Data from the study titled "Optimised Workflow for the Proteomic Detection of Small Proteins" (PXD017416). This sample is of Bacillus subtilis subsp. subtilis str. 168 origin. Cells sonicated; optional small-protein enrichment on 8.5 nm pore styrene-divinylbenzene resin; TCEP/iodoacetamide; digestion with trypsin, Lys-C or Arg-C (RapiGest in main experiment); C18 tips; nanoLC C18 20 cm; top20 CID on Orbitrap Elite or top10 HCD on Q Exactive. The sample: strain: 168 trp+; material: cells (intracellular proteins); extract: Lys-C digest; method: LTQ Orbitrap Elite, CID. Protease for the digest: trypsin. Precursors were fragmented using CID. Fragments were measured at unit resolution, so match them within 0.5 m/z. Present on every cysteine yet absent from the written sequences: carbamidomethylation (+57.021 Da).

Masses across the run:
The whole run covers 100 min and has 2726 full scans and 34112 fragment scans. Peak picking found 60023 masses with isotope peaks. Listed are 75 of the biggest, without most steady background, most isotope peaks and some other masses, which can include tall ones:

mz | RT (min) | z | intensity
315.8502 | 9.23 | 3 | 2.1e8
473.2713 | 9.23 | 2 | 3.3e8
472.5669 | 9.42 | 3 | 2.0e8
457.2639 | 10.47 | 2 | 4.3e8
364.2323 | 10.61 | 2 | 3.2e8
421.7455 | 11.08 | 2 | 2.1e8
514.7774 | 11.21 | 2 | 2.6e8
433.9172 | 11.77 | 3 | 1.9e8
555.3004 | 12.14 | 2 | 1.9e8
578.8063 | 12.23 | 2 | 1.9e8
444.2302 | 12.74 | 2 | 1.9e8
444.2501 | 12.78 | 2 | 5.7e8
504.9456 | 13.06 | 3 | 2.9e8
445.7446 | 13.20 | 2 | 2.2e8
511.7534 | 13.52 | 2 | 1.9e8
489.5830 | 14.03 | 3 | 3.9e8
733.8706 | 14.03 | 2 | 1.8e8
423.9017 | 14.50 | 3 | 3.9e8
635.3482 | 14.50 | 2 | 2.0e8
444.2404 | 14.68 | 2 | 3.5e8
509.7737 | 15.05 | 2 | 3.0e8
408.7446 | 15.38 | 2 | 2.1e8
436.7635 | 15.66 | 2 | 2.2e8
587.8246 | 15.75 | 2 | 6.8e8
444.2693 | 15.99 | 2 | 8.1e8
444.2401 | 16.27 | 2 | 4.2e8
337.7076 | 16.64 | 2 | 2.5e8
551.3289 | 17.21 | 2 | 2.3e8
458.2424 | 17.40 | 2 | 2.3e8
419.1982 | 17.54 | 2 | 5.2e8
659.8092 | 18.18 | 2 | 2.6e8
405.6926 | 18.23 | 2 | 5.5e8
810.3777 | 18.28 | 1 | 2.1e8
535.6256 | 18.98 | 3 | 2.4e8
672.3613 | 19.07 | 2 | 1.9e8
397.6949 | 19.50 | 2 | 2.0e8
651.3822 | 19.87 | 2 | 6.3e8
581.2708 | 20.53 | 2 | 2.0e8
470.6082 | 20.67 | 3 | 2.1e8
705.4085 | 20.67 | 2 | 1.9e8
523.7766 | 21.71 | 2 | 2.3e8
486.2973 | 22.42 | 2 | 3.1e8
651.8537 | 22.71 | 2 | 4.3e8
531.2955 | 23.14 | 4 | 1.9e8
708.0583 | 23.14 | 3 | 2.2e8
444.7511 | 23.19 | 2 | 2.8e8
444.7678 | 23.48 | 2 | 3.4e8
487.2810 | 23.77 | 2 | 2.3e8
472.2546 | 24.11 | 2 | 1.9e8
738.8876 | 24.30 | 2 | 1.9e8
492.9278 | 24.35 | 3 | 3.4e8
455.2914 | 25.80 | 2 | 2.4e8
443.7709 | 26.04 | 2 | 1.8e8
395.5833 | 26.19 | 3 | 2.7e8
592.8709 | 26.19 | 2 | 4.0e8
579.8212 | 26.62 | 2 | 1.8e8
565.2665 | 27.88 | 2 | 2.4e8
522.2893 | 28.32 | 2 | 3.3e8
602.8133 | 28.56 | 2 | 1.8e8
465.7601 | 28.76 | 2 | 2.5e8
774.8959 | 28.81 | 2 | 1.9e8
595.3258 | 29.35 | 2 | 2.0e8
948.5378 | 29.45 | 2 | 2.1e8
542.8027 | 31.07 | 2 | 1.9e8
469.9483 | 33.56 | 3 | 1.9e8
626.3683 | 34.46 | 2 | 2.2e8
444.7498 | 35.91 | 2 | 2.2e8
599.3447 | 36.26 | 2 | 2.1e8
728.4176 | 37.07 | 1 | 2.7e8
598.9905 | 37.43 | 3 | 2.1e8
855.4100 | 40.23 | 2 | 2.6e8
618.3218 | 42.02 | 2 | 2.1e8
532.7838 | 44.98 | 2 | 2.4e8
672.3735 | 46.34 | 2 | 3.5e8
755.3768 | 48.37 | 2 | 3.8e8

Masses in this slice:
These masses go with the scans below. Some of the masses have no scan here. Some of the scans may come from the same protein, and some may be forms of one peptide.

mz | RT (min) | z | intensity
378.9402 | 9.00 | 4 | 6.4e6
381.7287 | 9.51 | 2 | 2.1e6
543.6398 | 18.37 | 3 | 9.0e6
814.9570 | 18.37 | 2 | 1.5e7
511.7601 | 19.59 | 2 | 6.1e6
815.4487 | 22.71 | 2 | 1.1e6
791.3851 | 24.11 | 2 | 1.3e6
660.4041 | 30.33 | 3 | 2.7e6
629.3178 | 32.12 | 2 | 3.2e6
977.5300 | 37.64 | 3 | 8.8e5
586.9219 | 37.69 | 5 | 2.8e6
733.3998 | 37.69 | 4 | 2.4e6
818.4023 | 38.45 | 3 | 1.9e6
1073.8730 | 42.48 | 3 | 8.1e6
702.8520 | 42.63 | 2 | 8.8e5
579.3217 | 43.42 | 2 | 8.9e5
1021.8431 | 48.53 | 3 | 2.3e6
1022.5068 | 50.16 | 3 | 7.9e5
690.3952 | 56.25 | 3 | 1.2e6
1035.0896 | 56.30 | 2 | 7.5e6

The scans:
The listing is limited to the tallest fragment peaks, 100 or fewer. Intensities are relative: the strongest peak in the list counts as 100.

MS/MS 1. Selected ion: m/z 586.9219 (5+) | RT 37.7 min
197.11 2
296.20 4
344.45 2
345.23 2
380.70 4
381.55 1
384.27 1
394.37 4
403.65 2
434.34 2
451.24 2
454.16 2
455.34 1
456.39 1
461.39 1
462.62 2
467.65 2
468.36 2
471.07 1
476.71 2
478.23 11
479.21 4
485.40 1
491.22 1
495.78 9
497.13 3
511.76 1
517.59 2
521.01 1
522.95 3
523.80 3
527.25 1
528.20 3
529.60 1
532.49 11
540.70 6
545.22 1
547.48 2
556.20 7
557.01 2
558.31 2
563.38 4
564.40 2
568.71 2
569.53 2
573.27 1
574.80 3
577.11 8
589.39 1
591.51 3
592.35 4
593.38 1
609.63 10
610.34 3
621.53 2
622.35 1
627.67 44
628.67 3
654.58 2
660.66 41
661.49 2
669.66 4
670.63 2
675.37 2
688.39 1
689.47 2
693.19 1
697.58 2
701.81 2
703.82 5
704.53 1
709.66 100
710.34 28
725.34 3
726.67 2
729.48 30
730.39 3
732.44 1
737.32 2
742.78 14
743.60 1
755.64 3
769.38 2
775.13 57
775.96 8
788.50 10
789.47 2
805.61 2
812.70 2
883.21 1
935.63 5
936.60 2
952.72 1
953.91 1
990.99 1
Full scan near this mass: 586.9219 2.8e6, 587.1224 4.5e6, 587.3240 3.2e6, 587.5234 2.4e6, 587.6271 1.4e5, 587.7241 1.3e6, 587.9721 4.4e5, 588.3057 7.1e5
Fragment annotation: 755.64 y7+ | 627.67 y17+++ | 660.66 y18+++ | 709.66 y19+++ | 742.78 y20+++ | 775.13 y21+++ | 478.23 b4-H2O+ | 788.50 b7-NH3+ | 789.47 b7-NH3+ M+1
Matches:
* QETHLPVFVDVTHSTGRRDLLLPTAK, 0.98
From: Protein AroA(G) (aroA, P39912)

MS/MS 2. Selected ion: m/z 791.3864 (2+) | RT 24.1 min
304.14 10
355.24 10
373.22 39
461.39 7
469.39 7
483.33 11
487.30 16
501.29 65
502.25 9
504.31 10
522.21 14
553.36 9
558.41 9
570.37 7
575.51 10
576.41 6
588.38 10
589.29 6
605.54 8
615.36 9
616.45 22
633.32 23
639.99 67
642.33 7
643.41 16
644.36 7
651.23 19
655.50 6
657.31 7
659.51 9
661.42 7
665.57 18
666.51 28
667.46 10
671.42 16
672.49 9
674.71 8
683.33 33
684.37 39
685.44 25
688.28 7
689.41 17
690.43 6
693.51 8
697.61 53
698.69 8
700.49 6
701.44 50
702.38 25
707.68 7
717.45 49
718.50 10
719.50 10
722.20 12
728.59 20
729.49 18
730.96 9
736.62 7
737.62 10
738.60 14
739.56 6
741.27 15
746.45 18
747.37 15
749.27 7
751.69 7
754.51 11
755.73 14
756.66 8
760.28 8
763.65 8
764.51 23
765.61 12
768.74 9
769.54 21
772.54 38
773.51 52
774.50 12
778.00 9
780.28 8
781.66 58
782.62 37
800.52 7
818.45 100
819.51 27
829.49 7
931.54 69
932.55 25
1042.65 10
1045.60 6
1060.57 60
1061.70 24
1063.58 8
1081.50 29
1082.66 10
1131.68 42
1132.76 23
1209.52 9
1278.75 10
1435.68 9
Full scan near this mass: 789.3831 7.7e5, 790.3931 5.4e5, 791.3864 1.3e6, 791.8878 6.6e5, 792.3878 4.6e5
Fragment annotation: 373.22 y3+ | 501.29 y4+ | 616.45 y5+ | 717.45 y6+ | 818.45 y7+ | 931.54 y8+ | 1060.57 y9+ | 1131.68 y10+ | 1278.75 y11+ | 639.99 y11++ | 697.61 y12++ | 304.14 b3+ | 522.21 b5+ | 651.23 b6+ | 764.51 b7+ | 1081.50 b10+ | 1209.52 b11+ | 1435.68 b13+ | 355.24 y3-H2O+ | 483.33 y4-H2O+ | 700.49 y6-NH3+ | 800.52 y7-H2O+ | 504.31 b5-H2O+ | 633.32 b6-H2O+ | 746.45 b7-H2O+ | 1063.58 b10-H2O+ | 502.25 y4+ M+1 | 718.50 y6+ M+1 | 765.61 b7+ M+1 | 819.51 y7+ M+1 | 932.55 y8+ M+1 | 1061.70 y9+ M+1 | 1082.66 b10+ M+1 | 1132.76 y10+ M+1
Matches:
* TSDFAEITTDKPEK, 0.99
From: Large ribosomal subunit protein uL2 (rplB, P42919)

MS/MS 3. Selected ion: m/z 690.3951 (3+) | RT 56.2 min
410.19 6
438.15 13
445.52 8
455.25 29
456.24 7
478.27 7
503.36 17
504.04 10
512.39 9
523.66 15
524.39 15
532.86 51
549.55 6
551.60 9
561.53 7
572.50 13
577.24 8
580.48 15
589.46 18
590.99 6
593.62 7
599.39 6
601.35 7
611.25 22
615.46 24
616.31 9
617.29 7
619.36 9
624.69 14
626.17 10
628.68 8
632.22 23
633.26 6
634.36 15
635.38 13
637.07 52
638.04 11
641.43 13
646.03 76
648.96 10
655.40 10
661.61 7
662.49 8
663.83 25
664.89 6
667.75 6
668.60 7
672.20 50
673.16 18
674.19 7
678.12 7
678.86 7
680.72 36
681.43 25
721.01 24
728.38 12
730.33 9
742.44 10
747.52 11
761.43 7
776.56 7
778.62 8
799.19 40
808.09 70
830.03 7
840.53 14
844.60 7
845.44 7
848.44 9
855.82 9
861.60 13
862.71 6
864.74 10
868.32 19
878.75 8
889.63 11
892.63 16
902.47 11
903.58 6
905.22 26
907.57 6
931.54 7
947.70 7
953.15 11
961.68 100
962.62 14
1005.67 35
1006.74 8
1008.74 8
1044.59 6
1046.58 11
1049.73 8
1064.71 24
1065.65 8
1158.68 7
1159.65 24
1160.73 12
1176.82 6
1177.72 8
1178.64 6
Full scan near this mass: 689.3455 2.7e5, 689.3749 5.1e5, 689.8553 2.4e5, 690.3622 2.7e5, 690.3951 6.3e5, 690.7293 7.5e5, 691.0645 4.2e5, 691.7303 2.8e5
Fragment annotation: 512.39 y4+ | 611.25 y5+ | 868.32 y8+ | 1064.71 y10+ | 532.86 y10++ | 1177.72 y11+ | 589.46 y11++ | 646.03 y12++ | 808.09 y15++ | 864.74 y16++ | 455.25 b5+ | 778.62 b8+ | 892.63 b9+ | 1005.67 b10+ | 503.36 b10++ | 601.35 b12++ | 680.72 b14++ | 905.22 b18++ | 961.68 b19++ | 799.19 y15-H2O++ | 456.24 b5+ M+1 | 1006.74 b10+ M+1 | 1065.65 y10+ M+1 | 1178.64 y11+ M+1
Matches:
* VGNALPLINIPVGTVVHNIE, 0.99
From: Large ribosomal subunit protein uL2 (rplB, P42919)

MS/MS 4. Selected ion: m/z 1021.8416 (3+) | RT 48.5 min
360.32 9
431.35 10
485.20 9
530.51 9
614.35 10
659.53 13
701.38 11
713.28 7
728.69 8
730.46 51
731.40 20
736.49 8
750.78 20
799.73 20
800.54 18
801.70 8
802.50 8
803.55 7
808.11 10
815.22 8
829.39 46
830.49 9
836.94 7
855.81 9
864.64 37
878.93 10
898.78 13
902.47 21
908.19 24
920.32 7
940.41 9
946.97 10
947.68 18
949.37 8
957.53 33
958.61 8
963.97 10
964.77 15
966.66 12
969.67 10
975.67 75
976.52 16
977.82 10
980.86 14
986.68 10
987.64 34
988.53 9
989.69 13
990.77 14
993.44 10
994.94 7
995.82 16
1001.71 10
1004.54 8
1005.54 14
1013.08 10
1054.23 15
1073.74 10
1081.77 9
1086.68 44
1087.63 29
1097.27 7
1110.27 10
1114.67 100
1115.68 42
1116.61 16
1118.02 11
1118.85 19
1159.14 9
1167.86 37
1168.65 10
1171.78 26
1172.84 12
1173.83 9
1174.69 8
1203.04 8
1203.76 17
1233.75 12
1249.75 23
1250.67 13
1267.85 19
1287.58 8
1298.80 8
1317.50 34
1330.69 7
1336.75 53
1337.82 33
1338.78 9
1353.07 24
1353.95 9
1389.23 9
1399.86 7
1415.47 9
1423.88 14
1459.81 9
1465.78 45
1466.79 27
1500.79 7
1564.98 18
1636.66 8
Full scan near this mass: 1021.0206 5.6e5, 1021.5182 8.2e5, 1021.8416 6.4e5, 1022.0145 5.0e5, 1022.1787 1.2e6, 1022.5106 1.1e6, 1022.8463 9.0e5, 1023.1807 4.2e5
Fragment annotation: 360.32 y4+ | 431.35 y5+ | 530.51 y6+ | 659.53 y7+ | 730.46 y8+ | 829.39 y9+ | 957.53 y10+ | 1086.68 y11+ | 1249.75 y12+ | 1336.75 y13+ | 1465.78 y14+ | 1564.98 y15+ | 898.78 y17++ | 946.97 y18++ | 975.67 y19++ | 1081.77 y21++ | 902.47 b8+ | 1114.67 b10+ | 1171.78 b11+ | 750.78 b14++ | 864.64 b16++ | 989.69 b18++ | 1054.23 b19++ | 1118.02 b20++ | 1167.86 b21++ | 1203.04 b22++ | 1267.85 b23++ | 1317.50 b24++ | 1423.88 b27++ | 987.64 a9+ | 908.19 b17++ or y25+++ | 731.40 y8+ M+1 | 830.49 y9+ M+1 | 958.61 y10+ M+1 | 1087.63 y11+ M+1 | 1115.68 b10+ M+1 | 1172.84 b11+ M+1 | 1250.67 y12+ M+1 | 1337.82 y13+ M+1 | 1466.79 y14+ M+1
Matches:
* IGDGQQRFIVGPCAVESYEQVAEVAAAAK, 0.99
From: Protein AroA(G) (aroA, P39912)

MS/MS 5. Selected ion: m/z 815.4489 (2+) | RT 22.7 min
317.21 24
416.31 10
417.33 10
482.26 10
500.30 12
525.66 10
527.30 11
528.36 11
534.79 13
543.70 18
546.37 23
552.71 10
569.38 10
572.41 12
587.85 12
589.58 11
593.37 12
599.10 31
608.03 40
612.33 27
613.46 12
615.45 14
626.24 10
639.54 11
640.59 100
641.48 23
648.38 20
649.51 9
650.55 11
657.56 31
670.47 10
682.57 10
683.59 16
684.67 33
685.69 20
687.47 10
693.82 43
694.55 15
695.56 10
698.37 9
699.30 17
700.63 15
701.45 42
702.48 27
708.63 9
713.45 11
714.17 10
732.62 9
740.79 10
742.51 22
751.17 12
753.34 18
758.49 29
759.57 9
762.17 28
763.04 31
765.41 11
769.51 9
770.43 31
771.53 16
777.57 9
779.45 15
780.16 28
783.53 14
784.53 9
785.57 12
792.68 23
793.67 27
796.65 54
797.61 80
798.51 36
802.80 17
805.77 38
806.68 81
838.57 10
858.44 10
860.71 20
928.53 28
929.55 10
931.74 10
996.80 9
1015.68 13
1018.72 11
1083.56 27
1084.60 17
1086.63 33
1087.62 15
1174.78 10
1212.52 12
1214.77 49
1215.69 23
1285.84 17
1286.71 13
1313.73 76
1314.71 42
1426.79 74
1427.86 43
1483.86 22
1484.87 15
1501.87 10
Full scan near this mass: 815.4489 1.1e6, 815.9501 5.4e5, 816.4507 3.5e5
Fragment annotation: 317.21 y3+ | 416.31 y4+ | 615.45 y6+ | 702.48 y7+ | 1018.72 y11+ | 1174.78 y12+ | 587.85 y12++ | 693.82 y14++ | 758.49 y15++ | 612.33 b6+ | 699.30 b7+ | 770.43 b8+ | 928.53 b10+ | 1015.68 b11+ | 1086.63 b12+ | 1214.77 b13+ | 608.03 b13++ | 1313.73 b14+ | 657.56 b14++ | 1426.79 b15+ | 1483.86 b16+ | 806.68 precursor-H2O++ | 613.46 b6+ M+1 | 771.53 b8+ M+1 | 929.55 b10+ M+1 | 1087.62 b12+ M+1 | 1215.69 b13+ M+1 | 1314.71 b14+ M+1 | 1427.86 b15+ M+1 | 1484.87 b16+ M+1
Matches:
* GGQ[Deamidated]LVRSAGTSAQVLGK, 0.98
From: Large ribosomal subunit protein uL2 (rplB, P42919)

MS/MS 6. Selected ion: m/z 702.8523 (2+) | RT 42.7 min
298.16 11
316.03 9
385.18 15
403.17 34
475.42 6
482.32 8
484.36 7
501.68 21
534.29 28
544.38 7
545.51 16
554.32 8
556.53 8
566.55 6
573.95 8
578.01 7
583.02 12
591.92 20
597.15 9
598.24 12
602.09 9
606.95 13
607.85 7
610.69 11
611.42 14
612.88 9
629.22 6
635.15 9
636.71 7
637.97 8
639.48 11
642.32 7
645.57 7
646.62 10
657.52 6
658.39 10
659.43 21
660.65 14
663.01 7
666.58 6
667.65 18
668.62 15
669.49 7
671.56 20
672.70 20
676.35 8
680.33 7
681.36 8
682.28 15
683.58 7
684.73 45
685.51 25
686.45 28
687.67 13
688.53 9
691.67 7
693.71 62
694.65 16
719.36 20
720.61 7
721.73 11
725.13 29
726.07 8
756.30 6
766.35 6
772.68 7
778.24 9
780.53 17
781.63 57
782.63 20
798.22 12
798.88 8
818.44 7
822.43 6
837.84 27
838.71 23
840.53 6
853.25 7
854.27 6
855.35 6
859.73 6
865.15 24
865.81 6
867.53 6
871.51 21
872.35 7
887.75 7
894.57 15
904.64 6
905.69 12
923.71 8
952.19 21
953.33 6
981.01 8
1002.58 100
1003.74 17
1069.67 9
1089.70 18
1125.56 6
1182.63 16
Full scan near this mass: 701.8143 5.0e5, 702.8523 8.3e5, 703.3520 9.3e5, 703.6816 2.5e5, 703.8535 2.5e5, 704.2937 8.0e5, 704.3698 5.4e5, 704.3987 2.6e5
Fragment annotation: 534.29 y5+ | 719.36 y7+ | 905.69 y8+ | 1002.58 y9+ | 1089.70 y10+ | 545.51 y10++ | 659.43 y12++ | 316.03 b3+ | 403.17 b4+ | 686.45 b6+ | 871.51 b8+ | 1069.67 b10+ | 1182.63 b11+ | 298.16 b3-H2O+ | 385.18 b4-H2O+ | 482.32 b5-H2O+ | 693.71 precursor-H2O++ | 872.35 b8+ M+1 | 1003.74 y9+ M+1
Matches:
* SPMSPWGKPTLGF, 0.99
From: Large ribosomal subunit protein uL2 (rplB, P42919)

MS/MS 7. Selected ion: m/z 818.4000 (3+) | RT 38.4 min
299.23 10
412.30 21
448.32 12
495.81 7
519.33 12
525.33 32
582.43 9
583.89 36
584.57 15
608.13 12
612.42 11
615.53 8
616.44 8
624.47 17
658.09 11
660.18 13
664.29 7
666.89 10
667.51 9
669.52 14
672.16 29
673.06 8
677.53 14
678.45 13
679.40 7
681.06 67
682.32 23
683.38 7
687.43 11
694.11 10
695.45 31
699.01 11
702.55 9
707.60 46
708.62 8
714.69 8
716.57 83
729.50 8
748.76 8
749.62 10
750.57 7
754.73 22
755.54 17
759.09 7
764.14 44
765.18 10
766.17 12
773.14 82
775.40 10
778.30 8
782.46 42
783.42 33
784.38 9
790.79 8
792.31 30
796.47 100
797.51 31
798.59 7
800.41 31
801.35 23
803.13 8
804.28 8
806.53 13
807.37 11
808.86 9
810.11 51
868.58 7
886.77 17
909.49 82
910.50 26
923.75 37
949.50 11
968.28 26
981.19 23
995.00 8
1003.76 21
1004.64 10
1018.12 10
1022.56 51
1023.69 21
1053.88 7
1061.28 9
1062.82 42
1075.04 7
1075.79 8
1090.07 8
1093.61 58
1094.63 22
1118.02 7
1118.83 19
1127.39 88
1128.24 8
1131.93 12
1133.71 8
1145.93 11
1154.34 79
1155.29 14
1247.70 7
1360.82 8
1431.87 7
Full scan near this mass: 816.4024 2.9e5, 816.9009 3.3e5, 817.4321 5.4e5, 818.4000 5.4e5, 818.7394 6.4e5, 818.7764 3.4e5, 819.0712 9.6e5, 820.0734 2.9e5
Fragment annotation: 448.32 y4+ | 519.33 y5+ | 682.32 y6+ | 796.47 y7+ | 909.49 y8+ | 1022.56 y9+ | 1093.61 y10+ | 583.89 y16+++ | 923.75 y17++ | 981.19 y18++ | 1062.82 y19++ | 1127.39 y20++ | 1133.71 b10+ | 1247.70 b11+ | 624.47 b11++ | 1360.82 b12+ | 681.06 b12++ | 1431.87 b13+ | 716.57 b13++ | 773.14 b14++ | 886.77 b16++ | 968.28 b17++ | 1003.76 b18++ | 1061.28 b19++ | 1154.34 b21++ | 664.29 y6-H2O+ | 1118.02 y20-H2O++ | 615.53 b11-H2O++ | 707.60 b13-H2O++ | 764.14 b14-H2O++ | 687.43 b6-H2O+ or y13-H2O++ | 683.38 y6+ M+1 | 797.51 y7+ M+1 | 910.50 y8+ M+1 | 1023.69 y9+ M+1 | 1094.63 y10+ M+1
Matches:
* TVEYDPNRSANIALINYADGEK, 0.99
From: Large ribosomal subunit protein uL2 (rplB, P42919)

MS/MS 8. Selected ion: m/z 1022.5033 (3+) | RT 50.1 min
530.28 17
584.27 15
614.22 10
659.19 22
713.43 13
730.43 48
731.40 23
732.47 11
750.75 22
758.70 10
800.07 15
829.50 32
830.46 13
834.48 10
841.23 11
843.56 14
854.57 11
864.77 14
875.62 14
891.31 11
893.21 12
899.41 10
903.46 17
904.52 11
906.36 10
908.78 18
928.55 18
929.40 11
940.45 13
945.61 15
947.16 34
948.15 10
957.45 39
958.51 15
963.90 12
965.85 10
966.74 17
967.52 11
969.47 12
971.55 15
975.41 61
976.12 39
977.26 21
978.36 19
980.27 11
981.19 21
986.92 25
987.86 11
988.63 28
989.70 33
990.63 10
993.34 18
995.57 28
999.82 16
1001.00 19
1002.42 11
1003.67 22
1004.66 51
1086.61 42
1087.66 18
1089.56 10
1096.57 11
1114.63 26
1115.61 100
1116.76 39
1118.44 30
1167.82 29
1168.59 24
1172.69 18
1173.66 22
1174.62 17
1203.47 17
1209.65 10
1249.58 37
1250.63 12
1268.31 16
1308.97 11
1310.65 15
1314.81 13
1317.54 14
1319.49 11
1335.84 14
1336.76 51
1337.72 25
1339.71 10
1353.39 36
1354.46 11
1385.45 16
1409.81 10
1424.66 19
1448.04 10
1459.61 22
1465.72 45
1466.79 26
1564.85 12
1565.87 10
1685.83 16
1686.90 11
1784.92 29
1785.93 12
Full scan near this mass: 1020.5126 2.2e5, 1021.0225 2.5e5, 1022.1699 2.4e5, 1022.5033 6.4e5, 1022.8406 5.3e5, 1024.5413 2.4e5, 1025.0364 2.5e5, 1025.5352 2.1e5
Fragment annotation: 530.28 y6+ | 730.43 y8+ | 829.50 y9+ | 957.45 y10+ | 1086.61 y11+ | 1249.58 y12+ | 1336.76 y13+ | 1465.72 y14+ | 1564.85 y15+ | 947.16 y18++ | 975.41 y19++ | 1448.04 y27++ | 903.46 b8+ | 1115.61 b10+ | 1172.69 b11+ | 989.70 b18++ | 1118.44 b20++ | 1268.31 b23++ | 1353.39 b25++ | 1424.66 b27++ | 713.43 y8-NH3+ | 731.40 y8+ M+1 | 830.46 y9+ M+1 | 904.52 b8+ M+1 | 958.51 y10+ M+1 | 1087.66 y11+ M+1 | 1116.76 b10+ M+1 | 1250.63 y12+ M+1 | 1337.72 y13+ M+1 | 1466.79 y14+ M+1 | 1565.87 y15+ M+1
Matches:
* IGDGQQ[Deamidated]RFIVGPCAVESYEQVAEVAAAAK at M+1, 0.80
* IGDGEQRFIVGPCAVESYEQVAEVAAAAK at M+1, 0.05
From: Protein AroA(G) (aroA, P39912), if the peptide is right

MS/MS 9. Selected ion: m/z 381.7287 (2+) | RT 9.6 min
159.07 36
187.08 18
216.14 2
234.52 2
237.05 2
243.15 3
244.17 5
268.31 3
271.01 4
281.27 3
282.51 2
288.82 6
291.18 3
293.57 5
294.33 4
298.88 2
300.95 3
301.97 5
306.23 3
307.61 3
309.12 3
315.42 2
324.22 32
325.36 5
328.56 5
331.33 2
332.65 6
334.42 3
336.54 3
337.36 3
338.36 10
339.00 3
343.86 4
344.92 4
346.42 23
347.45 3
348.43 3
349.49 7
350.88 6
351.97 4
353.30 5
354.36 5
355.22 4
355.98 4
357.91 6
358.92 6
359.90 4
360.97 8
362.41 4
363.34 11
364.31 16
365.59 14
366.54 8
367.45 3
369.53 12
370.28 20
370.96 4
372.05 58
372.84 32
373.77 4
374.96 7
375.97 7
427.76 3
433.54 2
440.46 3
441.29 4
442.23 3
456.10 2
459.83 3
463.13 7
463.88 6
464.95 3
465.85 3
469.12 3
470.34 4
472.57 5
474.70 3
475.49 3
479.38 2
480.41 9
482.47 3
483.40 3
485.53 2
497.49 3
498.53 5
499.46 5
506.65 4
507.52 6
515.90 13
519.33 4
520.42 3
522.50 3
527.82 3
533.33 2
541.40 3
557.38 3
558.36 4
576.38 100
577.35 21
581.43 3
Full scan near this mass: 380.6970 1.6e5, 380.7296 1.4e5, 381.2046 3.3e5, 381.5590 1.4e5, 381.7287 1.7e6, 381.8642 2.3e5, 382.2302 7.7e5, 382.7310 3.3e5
Fragment annotation: 372.05 y3+ | 576.38 y5+ | 338.36 y6++ | 187.08 b2+ | 159.07 a2+ | 577.35 y5+ M+1
Matches:
* SVGFKPK, 0.90
From: Thioredoxin (trxA, P14949)

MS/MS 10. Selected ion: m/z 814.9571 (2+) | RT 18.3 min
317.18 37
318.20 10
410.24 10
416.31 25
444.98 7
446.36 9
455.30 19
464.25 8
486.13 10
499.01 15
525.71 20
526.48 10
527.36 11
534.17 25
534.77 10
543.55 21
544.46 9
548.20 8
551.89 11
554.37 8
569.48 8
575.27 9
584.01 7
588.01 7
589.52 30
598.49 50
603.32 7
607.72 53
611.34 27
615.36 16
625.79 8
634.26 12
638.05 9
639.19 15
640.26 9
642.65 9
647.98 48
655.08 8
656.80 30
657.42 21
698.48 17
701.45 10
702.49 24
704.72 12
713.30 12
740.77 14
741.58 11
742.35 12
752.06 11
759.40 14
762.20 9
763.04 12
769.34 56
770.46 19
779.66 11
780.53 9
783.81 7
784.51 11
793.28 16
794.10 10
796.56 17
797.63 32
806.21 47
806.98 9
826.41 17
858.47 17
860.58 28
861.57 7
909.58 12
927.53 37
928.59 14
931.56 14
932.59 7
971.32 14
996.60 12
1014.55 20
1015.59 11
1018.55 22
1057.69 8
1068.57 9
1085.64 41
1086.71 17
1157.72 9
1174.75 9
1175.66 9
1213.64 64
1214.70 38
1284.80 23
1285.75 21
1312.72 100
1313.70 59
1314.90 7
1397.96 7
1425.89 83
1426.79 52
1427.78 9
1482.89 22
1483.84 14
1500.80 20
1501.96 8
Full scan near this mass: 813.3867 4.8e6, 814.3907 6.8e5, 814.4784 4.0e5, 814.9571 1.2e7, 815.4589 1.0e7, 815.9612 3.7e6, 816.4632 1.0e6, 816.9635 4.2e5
Compared with scan 5, this peptide measures about 0.98 Da lighter. Recurring here: that scan's y3+, y4+, y6+, y7+, y11+, y12+ and y12++.
Fragment annotation: 317.18 y3+ | 416.31 y4+ | 615.36 y6+ | 702.49 y7+ | 860.58 y9+ | 931.56 y10+ | 1018.55 y11+ | 1174.75 y12+ | 588.01 y12++ | 455.30 b5+ | 611.34 b6+ | 698.48 b7+ | 769.34 b8+ | 826.41 b9+ | 927.53 b10+ | 1014.55 b11+ | 1085.64 b12+ | 1213.64 b13+ | 1312.72 b14+ | 1425.89 b15+ | 1482.89 b16+ | 527.36 y5-NH3+ | 909.58 b10-H2O+ | 996.60 b11-H2O+ | 1068.57 b12-NH3+ | 1057.69 a12+ | 1397.96 a15+ | 806.21 precursor-H2O++ | 770.46 b8+ M+1 | 861.57 y9+ M+1 | 928.59 b10+ M+1 | 932.59 y10+ M+1 | 1015.59 b11+ M+1 | 1086.71 b12+ M+1 | 1214.70 b13+ M+1 | 1313.70 b14+ M+1 | 1426.79 b15+ M+1 | 1483.84 b16+ M+1
Matches:
* GGQLVRSAGTSAQVLGK, 0.99
From: Large ribosomal subunit protein uL2 (rplB, P42919)

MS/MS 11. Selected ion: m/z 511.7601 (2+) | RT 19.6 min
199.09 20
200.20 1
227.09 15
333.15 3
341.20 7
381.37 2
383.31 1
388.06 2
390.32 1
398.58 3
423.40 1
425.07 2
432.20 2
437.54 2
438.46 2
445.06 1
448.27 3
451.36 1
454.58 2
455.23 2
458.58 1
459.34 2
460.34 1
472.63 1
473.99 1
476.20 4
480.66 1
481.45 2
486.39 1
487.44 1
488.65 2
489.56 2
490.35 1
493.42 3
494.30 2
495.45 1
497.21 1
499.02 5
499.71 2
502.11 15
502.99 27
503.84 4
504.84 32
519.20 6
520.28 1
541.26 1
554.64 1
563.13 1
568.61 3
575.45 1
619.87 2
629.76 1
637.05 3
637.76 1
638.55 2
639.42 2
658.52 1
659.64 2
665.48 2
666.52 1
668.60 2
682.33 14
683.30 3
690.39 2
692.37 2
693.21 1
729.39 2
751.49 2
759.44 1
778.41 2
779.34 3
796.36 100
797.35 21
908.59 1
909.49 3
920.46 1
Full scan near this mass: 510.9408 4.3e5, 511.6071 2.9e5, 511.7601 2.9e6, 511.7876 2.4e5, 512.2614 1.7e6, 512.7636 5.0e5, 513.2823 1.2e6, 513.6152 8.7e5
Against scan 7, the neutral mass is about 1430.67 Da lighter. The peaks in common include scan 7's y4+, y5+, y6+, y7+ and y8+.
Fragment annotation: 333.15 y3+ | 448.27 y4+ | 519.20 y5+ | 682.33 y6+ | 796.36 y7+ | 398.58 y7++ | 909.49 y8+ | 227.09 b2+ | 341.20 b3+ | 690.39 b6+ | 779.34 y7-NH3+ | 199.09 a2+ | 476.20 a4+ | 502.99 precursor-H2O++ | 520.28 y5+ M+1 | 683.30 y6+ M+1 | 797.35 y7+ M+1
Matches:
* LINYADGEK, 0.99
From: Large ribosomal subunit protein uL2 (rplB, P42919)

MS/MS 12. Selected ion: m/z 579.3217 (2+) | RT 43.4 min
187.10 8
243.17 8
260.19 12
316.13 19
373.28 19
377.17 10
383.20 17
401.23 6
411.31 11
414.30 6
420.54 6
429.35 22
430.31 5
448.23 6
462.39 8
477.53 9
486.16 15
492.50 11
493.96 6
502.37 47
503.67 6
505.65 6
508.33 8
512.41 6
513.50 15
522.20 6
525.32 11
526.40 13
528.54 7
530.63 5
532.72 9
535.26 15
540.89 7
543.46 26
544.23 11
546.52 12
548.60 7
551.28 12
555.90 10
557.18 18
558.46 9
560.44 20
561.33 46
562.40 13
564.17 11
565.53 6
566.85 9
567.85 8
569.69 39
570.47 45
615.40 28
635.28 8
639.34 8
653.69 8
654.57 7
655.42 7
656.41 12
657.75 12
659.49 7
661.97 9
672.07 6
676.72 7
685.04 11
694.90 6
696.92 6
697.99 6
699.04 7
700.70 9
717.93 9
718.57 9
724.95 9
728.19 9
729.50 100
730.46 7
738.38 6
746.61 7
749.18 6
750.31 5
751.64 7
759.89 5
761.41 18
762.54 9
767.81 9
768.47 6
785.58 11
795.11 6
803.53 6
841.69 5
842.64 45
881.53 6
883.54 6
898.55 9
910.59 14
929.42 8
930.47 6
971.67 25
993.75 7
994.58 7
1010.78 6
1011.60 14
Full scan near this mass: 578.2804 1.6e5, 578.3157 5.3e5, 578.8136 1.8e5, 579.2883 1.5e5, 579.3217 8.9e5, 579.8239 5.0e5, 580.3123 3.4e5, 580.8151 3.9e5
Fragment annotation: 260.19 y2+ | 373.28 y3+ | 502.37 y4+ | 615.40 y5+ | 729.50 y6+ | 842.64 y7+ | 971.67 y8+ | 187.10 b2+ | 316.13 b3+ | 429.35 b4+ | 656.41 b6+ | 898.55 b8+ | 1011.60 b9+ | 411.31 b4-H2O+ | 525.32 b5-H2O+ | 639.34 b6-NH3+ | 768.47 b7-NH3+ | 881.53 b8-NH3+ | 994.58 b9-NH3+ | 401.23 a4+ | 570.47 precursor-H2O++ | 430.31 b4+ M+1 | 730.46 y6+ M+1
Matches:
* ADELNLQ[Deamidated]ILK, 0.99
From: Protein AroA(G) (aroA, P39912)

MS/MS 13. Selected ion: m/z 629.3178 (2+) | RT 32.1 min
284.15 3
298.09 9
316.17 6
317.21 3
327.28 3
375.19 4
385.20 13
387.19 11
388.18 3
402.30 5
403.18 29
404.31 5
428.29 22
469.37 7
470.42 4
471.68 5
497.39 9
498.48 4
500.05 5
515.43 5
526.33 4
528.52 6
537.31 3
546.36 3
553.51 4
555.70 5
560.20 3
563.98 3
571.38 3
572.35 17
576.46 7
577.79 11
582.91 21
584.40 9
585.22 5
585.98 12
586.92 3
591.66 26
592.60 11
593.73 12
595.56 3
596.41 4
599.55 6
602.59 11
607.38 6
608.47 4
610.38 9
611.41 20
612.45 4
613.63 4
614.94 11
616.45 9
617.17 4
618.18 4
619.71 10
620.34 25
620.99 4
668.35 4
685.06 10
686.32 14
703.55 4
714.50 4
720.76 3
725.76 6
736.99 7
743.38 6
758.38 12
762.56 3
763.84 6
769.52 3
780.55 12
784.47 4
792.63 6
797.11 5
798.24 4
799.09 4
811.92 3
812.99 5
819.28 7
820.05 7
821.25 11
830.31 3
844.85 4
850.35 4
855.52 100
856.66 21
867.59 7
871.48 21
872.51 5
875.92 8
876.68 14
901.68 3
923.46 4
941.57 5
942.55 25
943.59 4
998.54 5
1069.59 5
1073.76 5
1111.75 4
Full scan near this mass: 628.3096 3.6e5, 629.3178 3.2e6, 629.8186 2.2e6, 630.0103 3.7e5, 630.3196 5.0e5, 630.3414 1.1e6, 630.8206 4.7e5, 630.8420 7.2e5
Relative to scan 6, the neutral mass is about 147.07 Da lighter. The peaks in common include that scan's b3+, b4+, b6+, b8+ and b10+. Shifted by that mass: scan 6's y5+ to 387.19 (y4+ here), y7+ to 572.35 (y6+ here), y8+ to 758.38 (y7+ here), y9+ to 855.52 (y8+ here), y10+ to 942.55 (y9+ here).
Fragment annotation: 387.19 y4+ | 515.43 y5+ | 572.35 y6+ | 758.38 y7+ | 855.52 y8+ | 428.29 y8++ | 942.55 y9+ | 585.98 y11++ | 316.17 b3+ | 403.18 b4+ | 686.32 b6+ | 743.38 b7+ | 871.48 b8+ | 1069.59 b10+ | 497.39 y5-H2O+ | 298.09 b3-H2O+ | 385.20 b4-H2O+ | 668.35 b6-H2O+ | 375.19 a4+ | 620.34 precursor-H2O++ | 388.18 y4+ M+1 | 404.31 b4+ M+1 | 498.48 y5-H2O+ M+1 | 856.66 y8+ M+1 | 872.51 b8+ M+1 | 943.59 y9+ M+1
Matches:
* SPMSPWGKPTLG, 0.99
From: Large ribosomal subunit protein uL2 (rplB, P42919)

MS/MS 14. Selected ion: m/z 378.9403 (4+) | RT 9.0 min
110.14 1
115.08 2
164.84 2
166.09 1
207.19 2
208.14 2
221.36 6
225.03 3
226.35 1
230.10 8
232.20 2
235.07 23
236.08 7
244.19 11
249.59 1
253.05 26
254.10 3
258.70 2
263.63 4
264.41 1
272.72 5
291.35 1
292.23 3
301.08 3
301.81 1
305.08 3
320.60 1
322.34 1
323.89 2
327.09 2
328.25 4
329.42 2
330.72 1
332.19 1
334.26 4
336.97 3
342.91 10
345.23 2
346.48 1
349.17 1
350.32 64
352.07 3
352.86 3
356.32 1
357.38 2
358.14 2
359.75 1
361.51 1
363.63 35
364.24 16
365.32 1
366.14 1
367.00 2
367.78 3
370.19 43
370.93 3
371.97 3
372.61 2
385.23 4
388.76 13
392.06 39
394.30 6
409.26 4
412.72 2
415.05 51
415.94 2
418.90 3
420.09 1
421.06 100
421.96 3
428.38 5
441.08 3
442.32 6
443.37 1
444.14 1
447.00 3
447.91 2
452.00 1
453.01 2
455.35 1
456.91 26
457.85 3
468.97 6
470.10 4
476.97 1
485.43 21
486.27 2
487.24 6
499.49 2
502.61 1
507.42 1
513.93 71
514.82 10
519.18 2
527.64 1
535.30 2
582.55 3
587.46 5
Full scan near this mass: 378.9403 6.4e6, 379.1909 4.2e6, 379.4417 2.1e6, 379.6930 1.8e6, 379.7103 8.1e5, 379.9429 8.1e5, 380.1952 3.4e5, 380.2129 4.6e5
Fragment annotation: 442.32 y4+ | 363.63 y7++ | 456.91 y9++ | 485.43 y10++ | 513.93 y11++ | 342.91 y11+++ | 388.76 y12+++ | 421.06 y13+++ | 253.05 b2+ | 350.32 b3+ | 487.24 b4+ | 244.19 b4++ | 235.07 b2-H2O+ | 443.37 y4+ M+1
Matches:
* DHPHGGGEGRAPIGR, 0.99
From: Large ribosomal subunit protein uL2 (rplB, P42919)

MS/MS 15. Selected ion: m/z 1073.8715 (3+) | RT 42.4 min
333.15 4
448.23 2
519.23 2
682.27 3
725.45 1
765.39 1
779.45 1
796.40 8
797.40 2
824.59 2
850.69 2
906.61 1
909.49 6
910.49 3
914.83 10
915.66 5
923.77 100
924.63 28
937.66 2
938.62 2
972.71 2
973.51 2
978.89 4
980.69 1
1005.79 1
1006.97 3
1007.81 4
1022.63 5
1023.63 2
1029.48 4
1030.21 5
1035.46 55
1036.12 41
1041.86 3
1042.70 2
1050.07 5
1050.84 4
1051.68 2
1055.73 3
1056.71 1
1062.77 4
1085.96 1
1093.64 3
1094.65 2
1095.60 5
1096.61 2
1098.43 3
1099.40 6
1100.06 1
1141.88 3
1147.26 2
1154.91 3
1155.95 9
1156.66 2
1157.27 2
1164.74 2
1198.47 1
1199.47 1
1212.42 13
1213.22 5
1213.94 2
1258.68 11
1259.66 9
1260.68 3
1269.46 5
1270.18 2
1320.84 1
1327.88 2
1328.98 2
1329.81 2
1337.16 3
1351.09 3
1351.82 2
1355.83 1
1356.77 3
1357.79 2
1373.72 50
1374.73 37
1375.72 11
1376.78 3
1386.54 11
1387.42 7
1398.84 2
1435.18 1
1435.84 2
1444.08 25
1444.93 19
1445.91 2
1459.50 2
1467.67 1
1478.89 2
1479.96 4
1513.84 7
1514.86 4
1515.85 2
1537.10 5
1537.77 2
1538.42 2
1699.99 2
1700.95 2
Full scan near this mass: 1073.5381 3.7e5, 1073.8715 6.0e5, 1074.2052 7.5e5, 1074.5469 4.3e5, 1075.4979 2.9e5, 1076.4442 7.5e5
Fragment annotation: 333.15 y3+ | 682.27 y6+ | 796.40 y7+ | 909.49 y8+ | 1022.63 y9+ | 1093.64 y10+ | 923.77 y17++ | 1035.46 y29+++ | 1095.60 b11+ | 1258.68 b12+ | 1373.72 b13+ | 1155.95 b22++ | 1212.42 b23++ | 1386.54 b26++ | 1444.08 b27++ | 1356.77 b13-NH3+ | 1147.26 b22-H2O++ | 914.83 b17++ or y17-H2O++ | 797.40 y7+ M+1 | 910.49 y8+ M+1 | 1023.63 y9+ M+1 | 1094.65 y10+ M+1 | 1096.61 b11+ M+1 | 1259.66 b12+ M+1 | 1357.79 b13-NH3+ M+1 | 1374.73 b13+ M+1
Matches:
* DGIPGRVATVEYDPN[Deamidated]RSANIALINYADGEK, 0.35
* DGIPGRVATVEYDPNR[Deamidated]SANIALINYADGEK, 0.30
* DGIPGRVATVEYDPNRSAN[Deamidated]IALINYADGEK, 0.10
From: Large ribosomal subunit protein uL2 (rplB, P42919), if the peptide is right

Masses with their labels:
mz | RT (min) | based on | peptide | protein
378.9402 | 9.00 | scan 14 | DHPHGGGEGRAPIGR | rplB
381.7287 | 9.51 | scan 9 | SVGFKPK | trxA
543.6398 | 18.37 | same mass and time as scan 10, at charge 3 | GGQLVRSAGTSAQVLGK | rplB
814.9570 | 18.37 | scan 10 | GGQLVRSAGTSAQVLGK | rplB
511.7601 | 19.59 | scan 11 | LINYADGEK | rplB
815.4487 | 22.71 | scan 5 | GGQ[Deamidated]LVRSAGTSAQVLGK | rplB
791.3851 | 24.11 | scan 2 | TSDFAEITTDKPEK | rplB
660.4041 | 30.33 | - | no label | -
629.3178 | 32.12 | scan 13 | SPMSPWGKPTLG | rplB
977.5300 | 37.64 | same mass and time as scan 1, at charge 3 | QETHLPVFVDVTHSTGRRDLLLPTAK | aroA
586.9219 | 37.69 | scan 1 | QETHLPVFVDVTHSTGRRDLLLPTAK | aroA
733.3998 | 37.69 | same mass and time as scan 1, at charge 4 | QETHLPVFVDVTHSTGRRDLLLPTAK | aroA
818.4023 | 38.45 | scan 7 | TVEYDPNRSANIALINYADGEK | rplB
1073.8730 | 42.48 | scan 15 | DGIPGRVATVEYDPN[Deamidated]RSANIALINYADGEK (only a guess) | rplB, if the peptide is right
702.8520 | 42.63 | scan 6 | SPMSPWGKPTLGF | rplB
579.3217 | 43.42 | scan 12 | ADELNLQ[Deamidated]ILK | aroA
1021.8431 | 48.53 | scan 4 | IGDGQQRFIVGPCAVESYEQVAEVAAAAK | aroA
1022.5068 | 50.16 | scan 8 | IGDGQQ[Deamidated]RFIVGPCAVESYEQVAEVAAAAK at M+1 (uncertain) | aroA, if the peptide is right
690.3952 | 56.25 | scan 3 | VGNALPLINIPVGTVVHNIE | rplB
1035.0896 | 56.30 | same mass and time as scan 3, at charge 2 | VGNALPLINIPVGTVVHNIE | rplB

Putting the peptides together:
- Scans 1, 4 and 12: 3 peptides of Protein AroA(G) (aroA, P39912). These scans cover residues 13-22, 114-142 and 284-309 of its 358 residues. Scan 8 may belong here too.
- Scans 2, 3, 5, 6, 7, 10, 11, 13 and 14: 8 peptides of Large ribosomal subunit protein uL2 (rplB, P42919). These scans cover residues 18-31, 80-101, 126-145, 151-167, 229-243 and 245-257 of its 277 residues. Scan 15 may belong here too.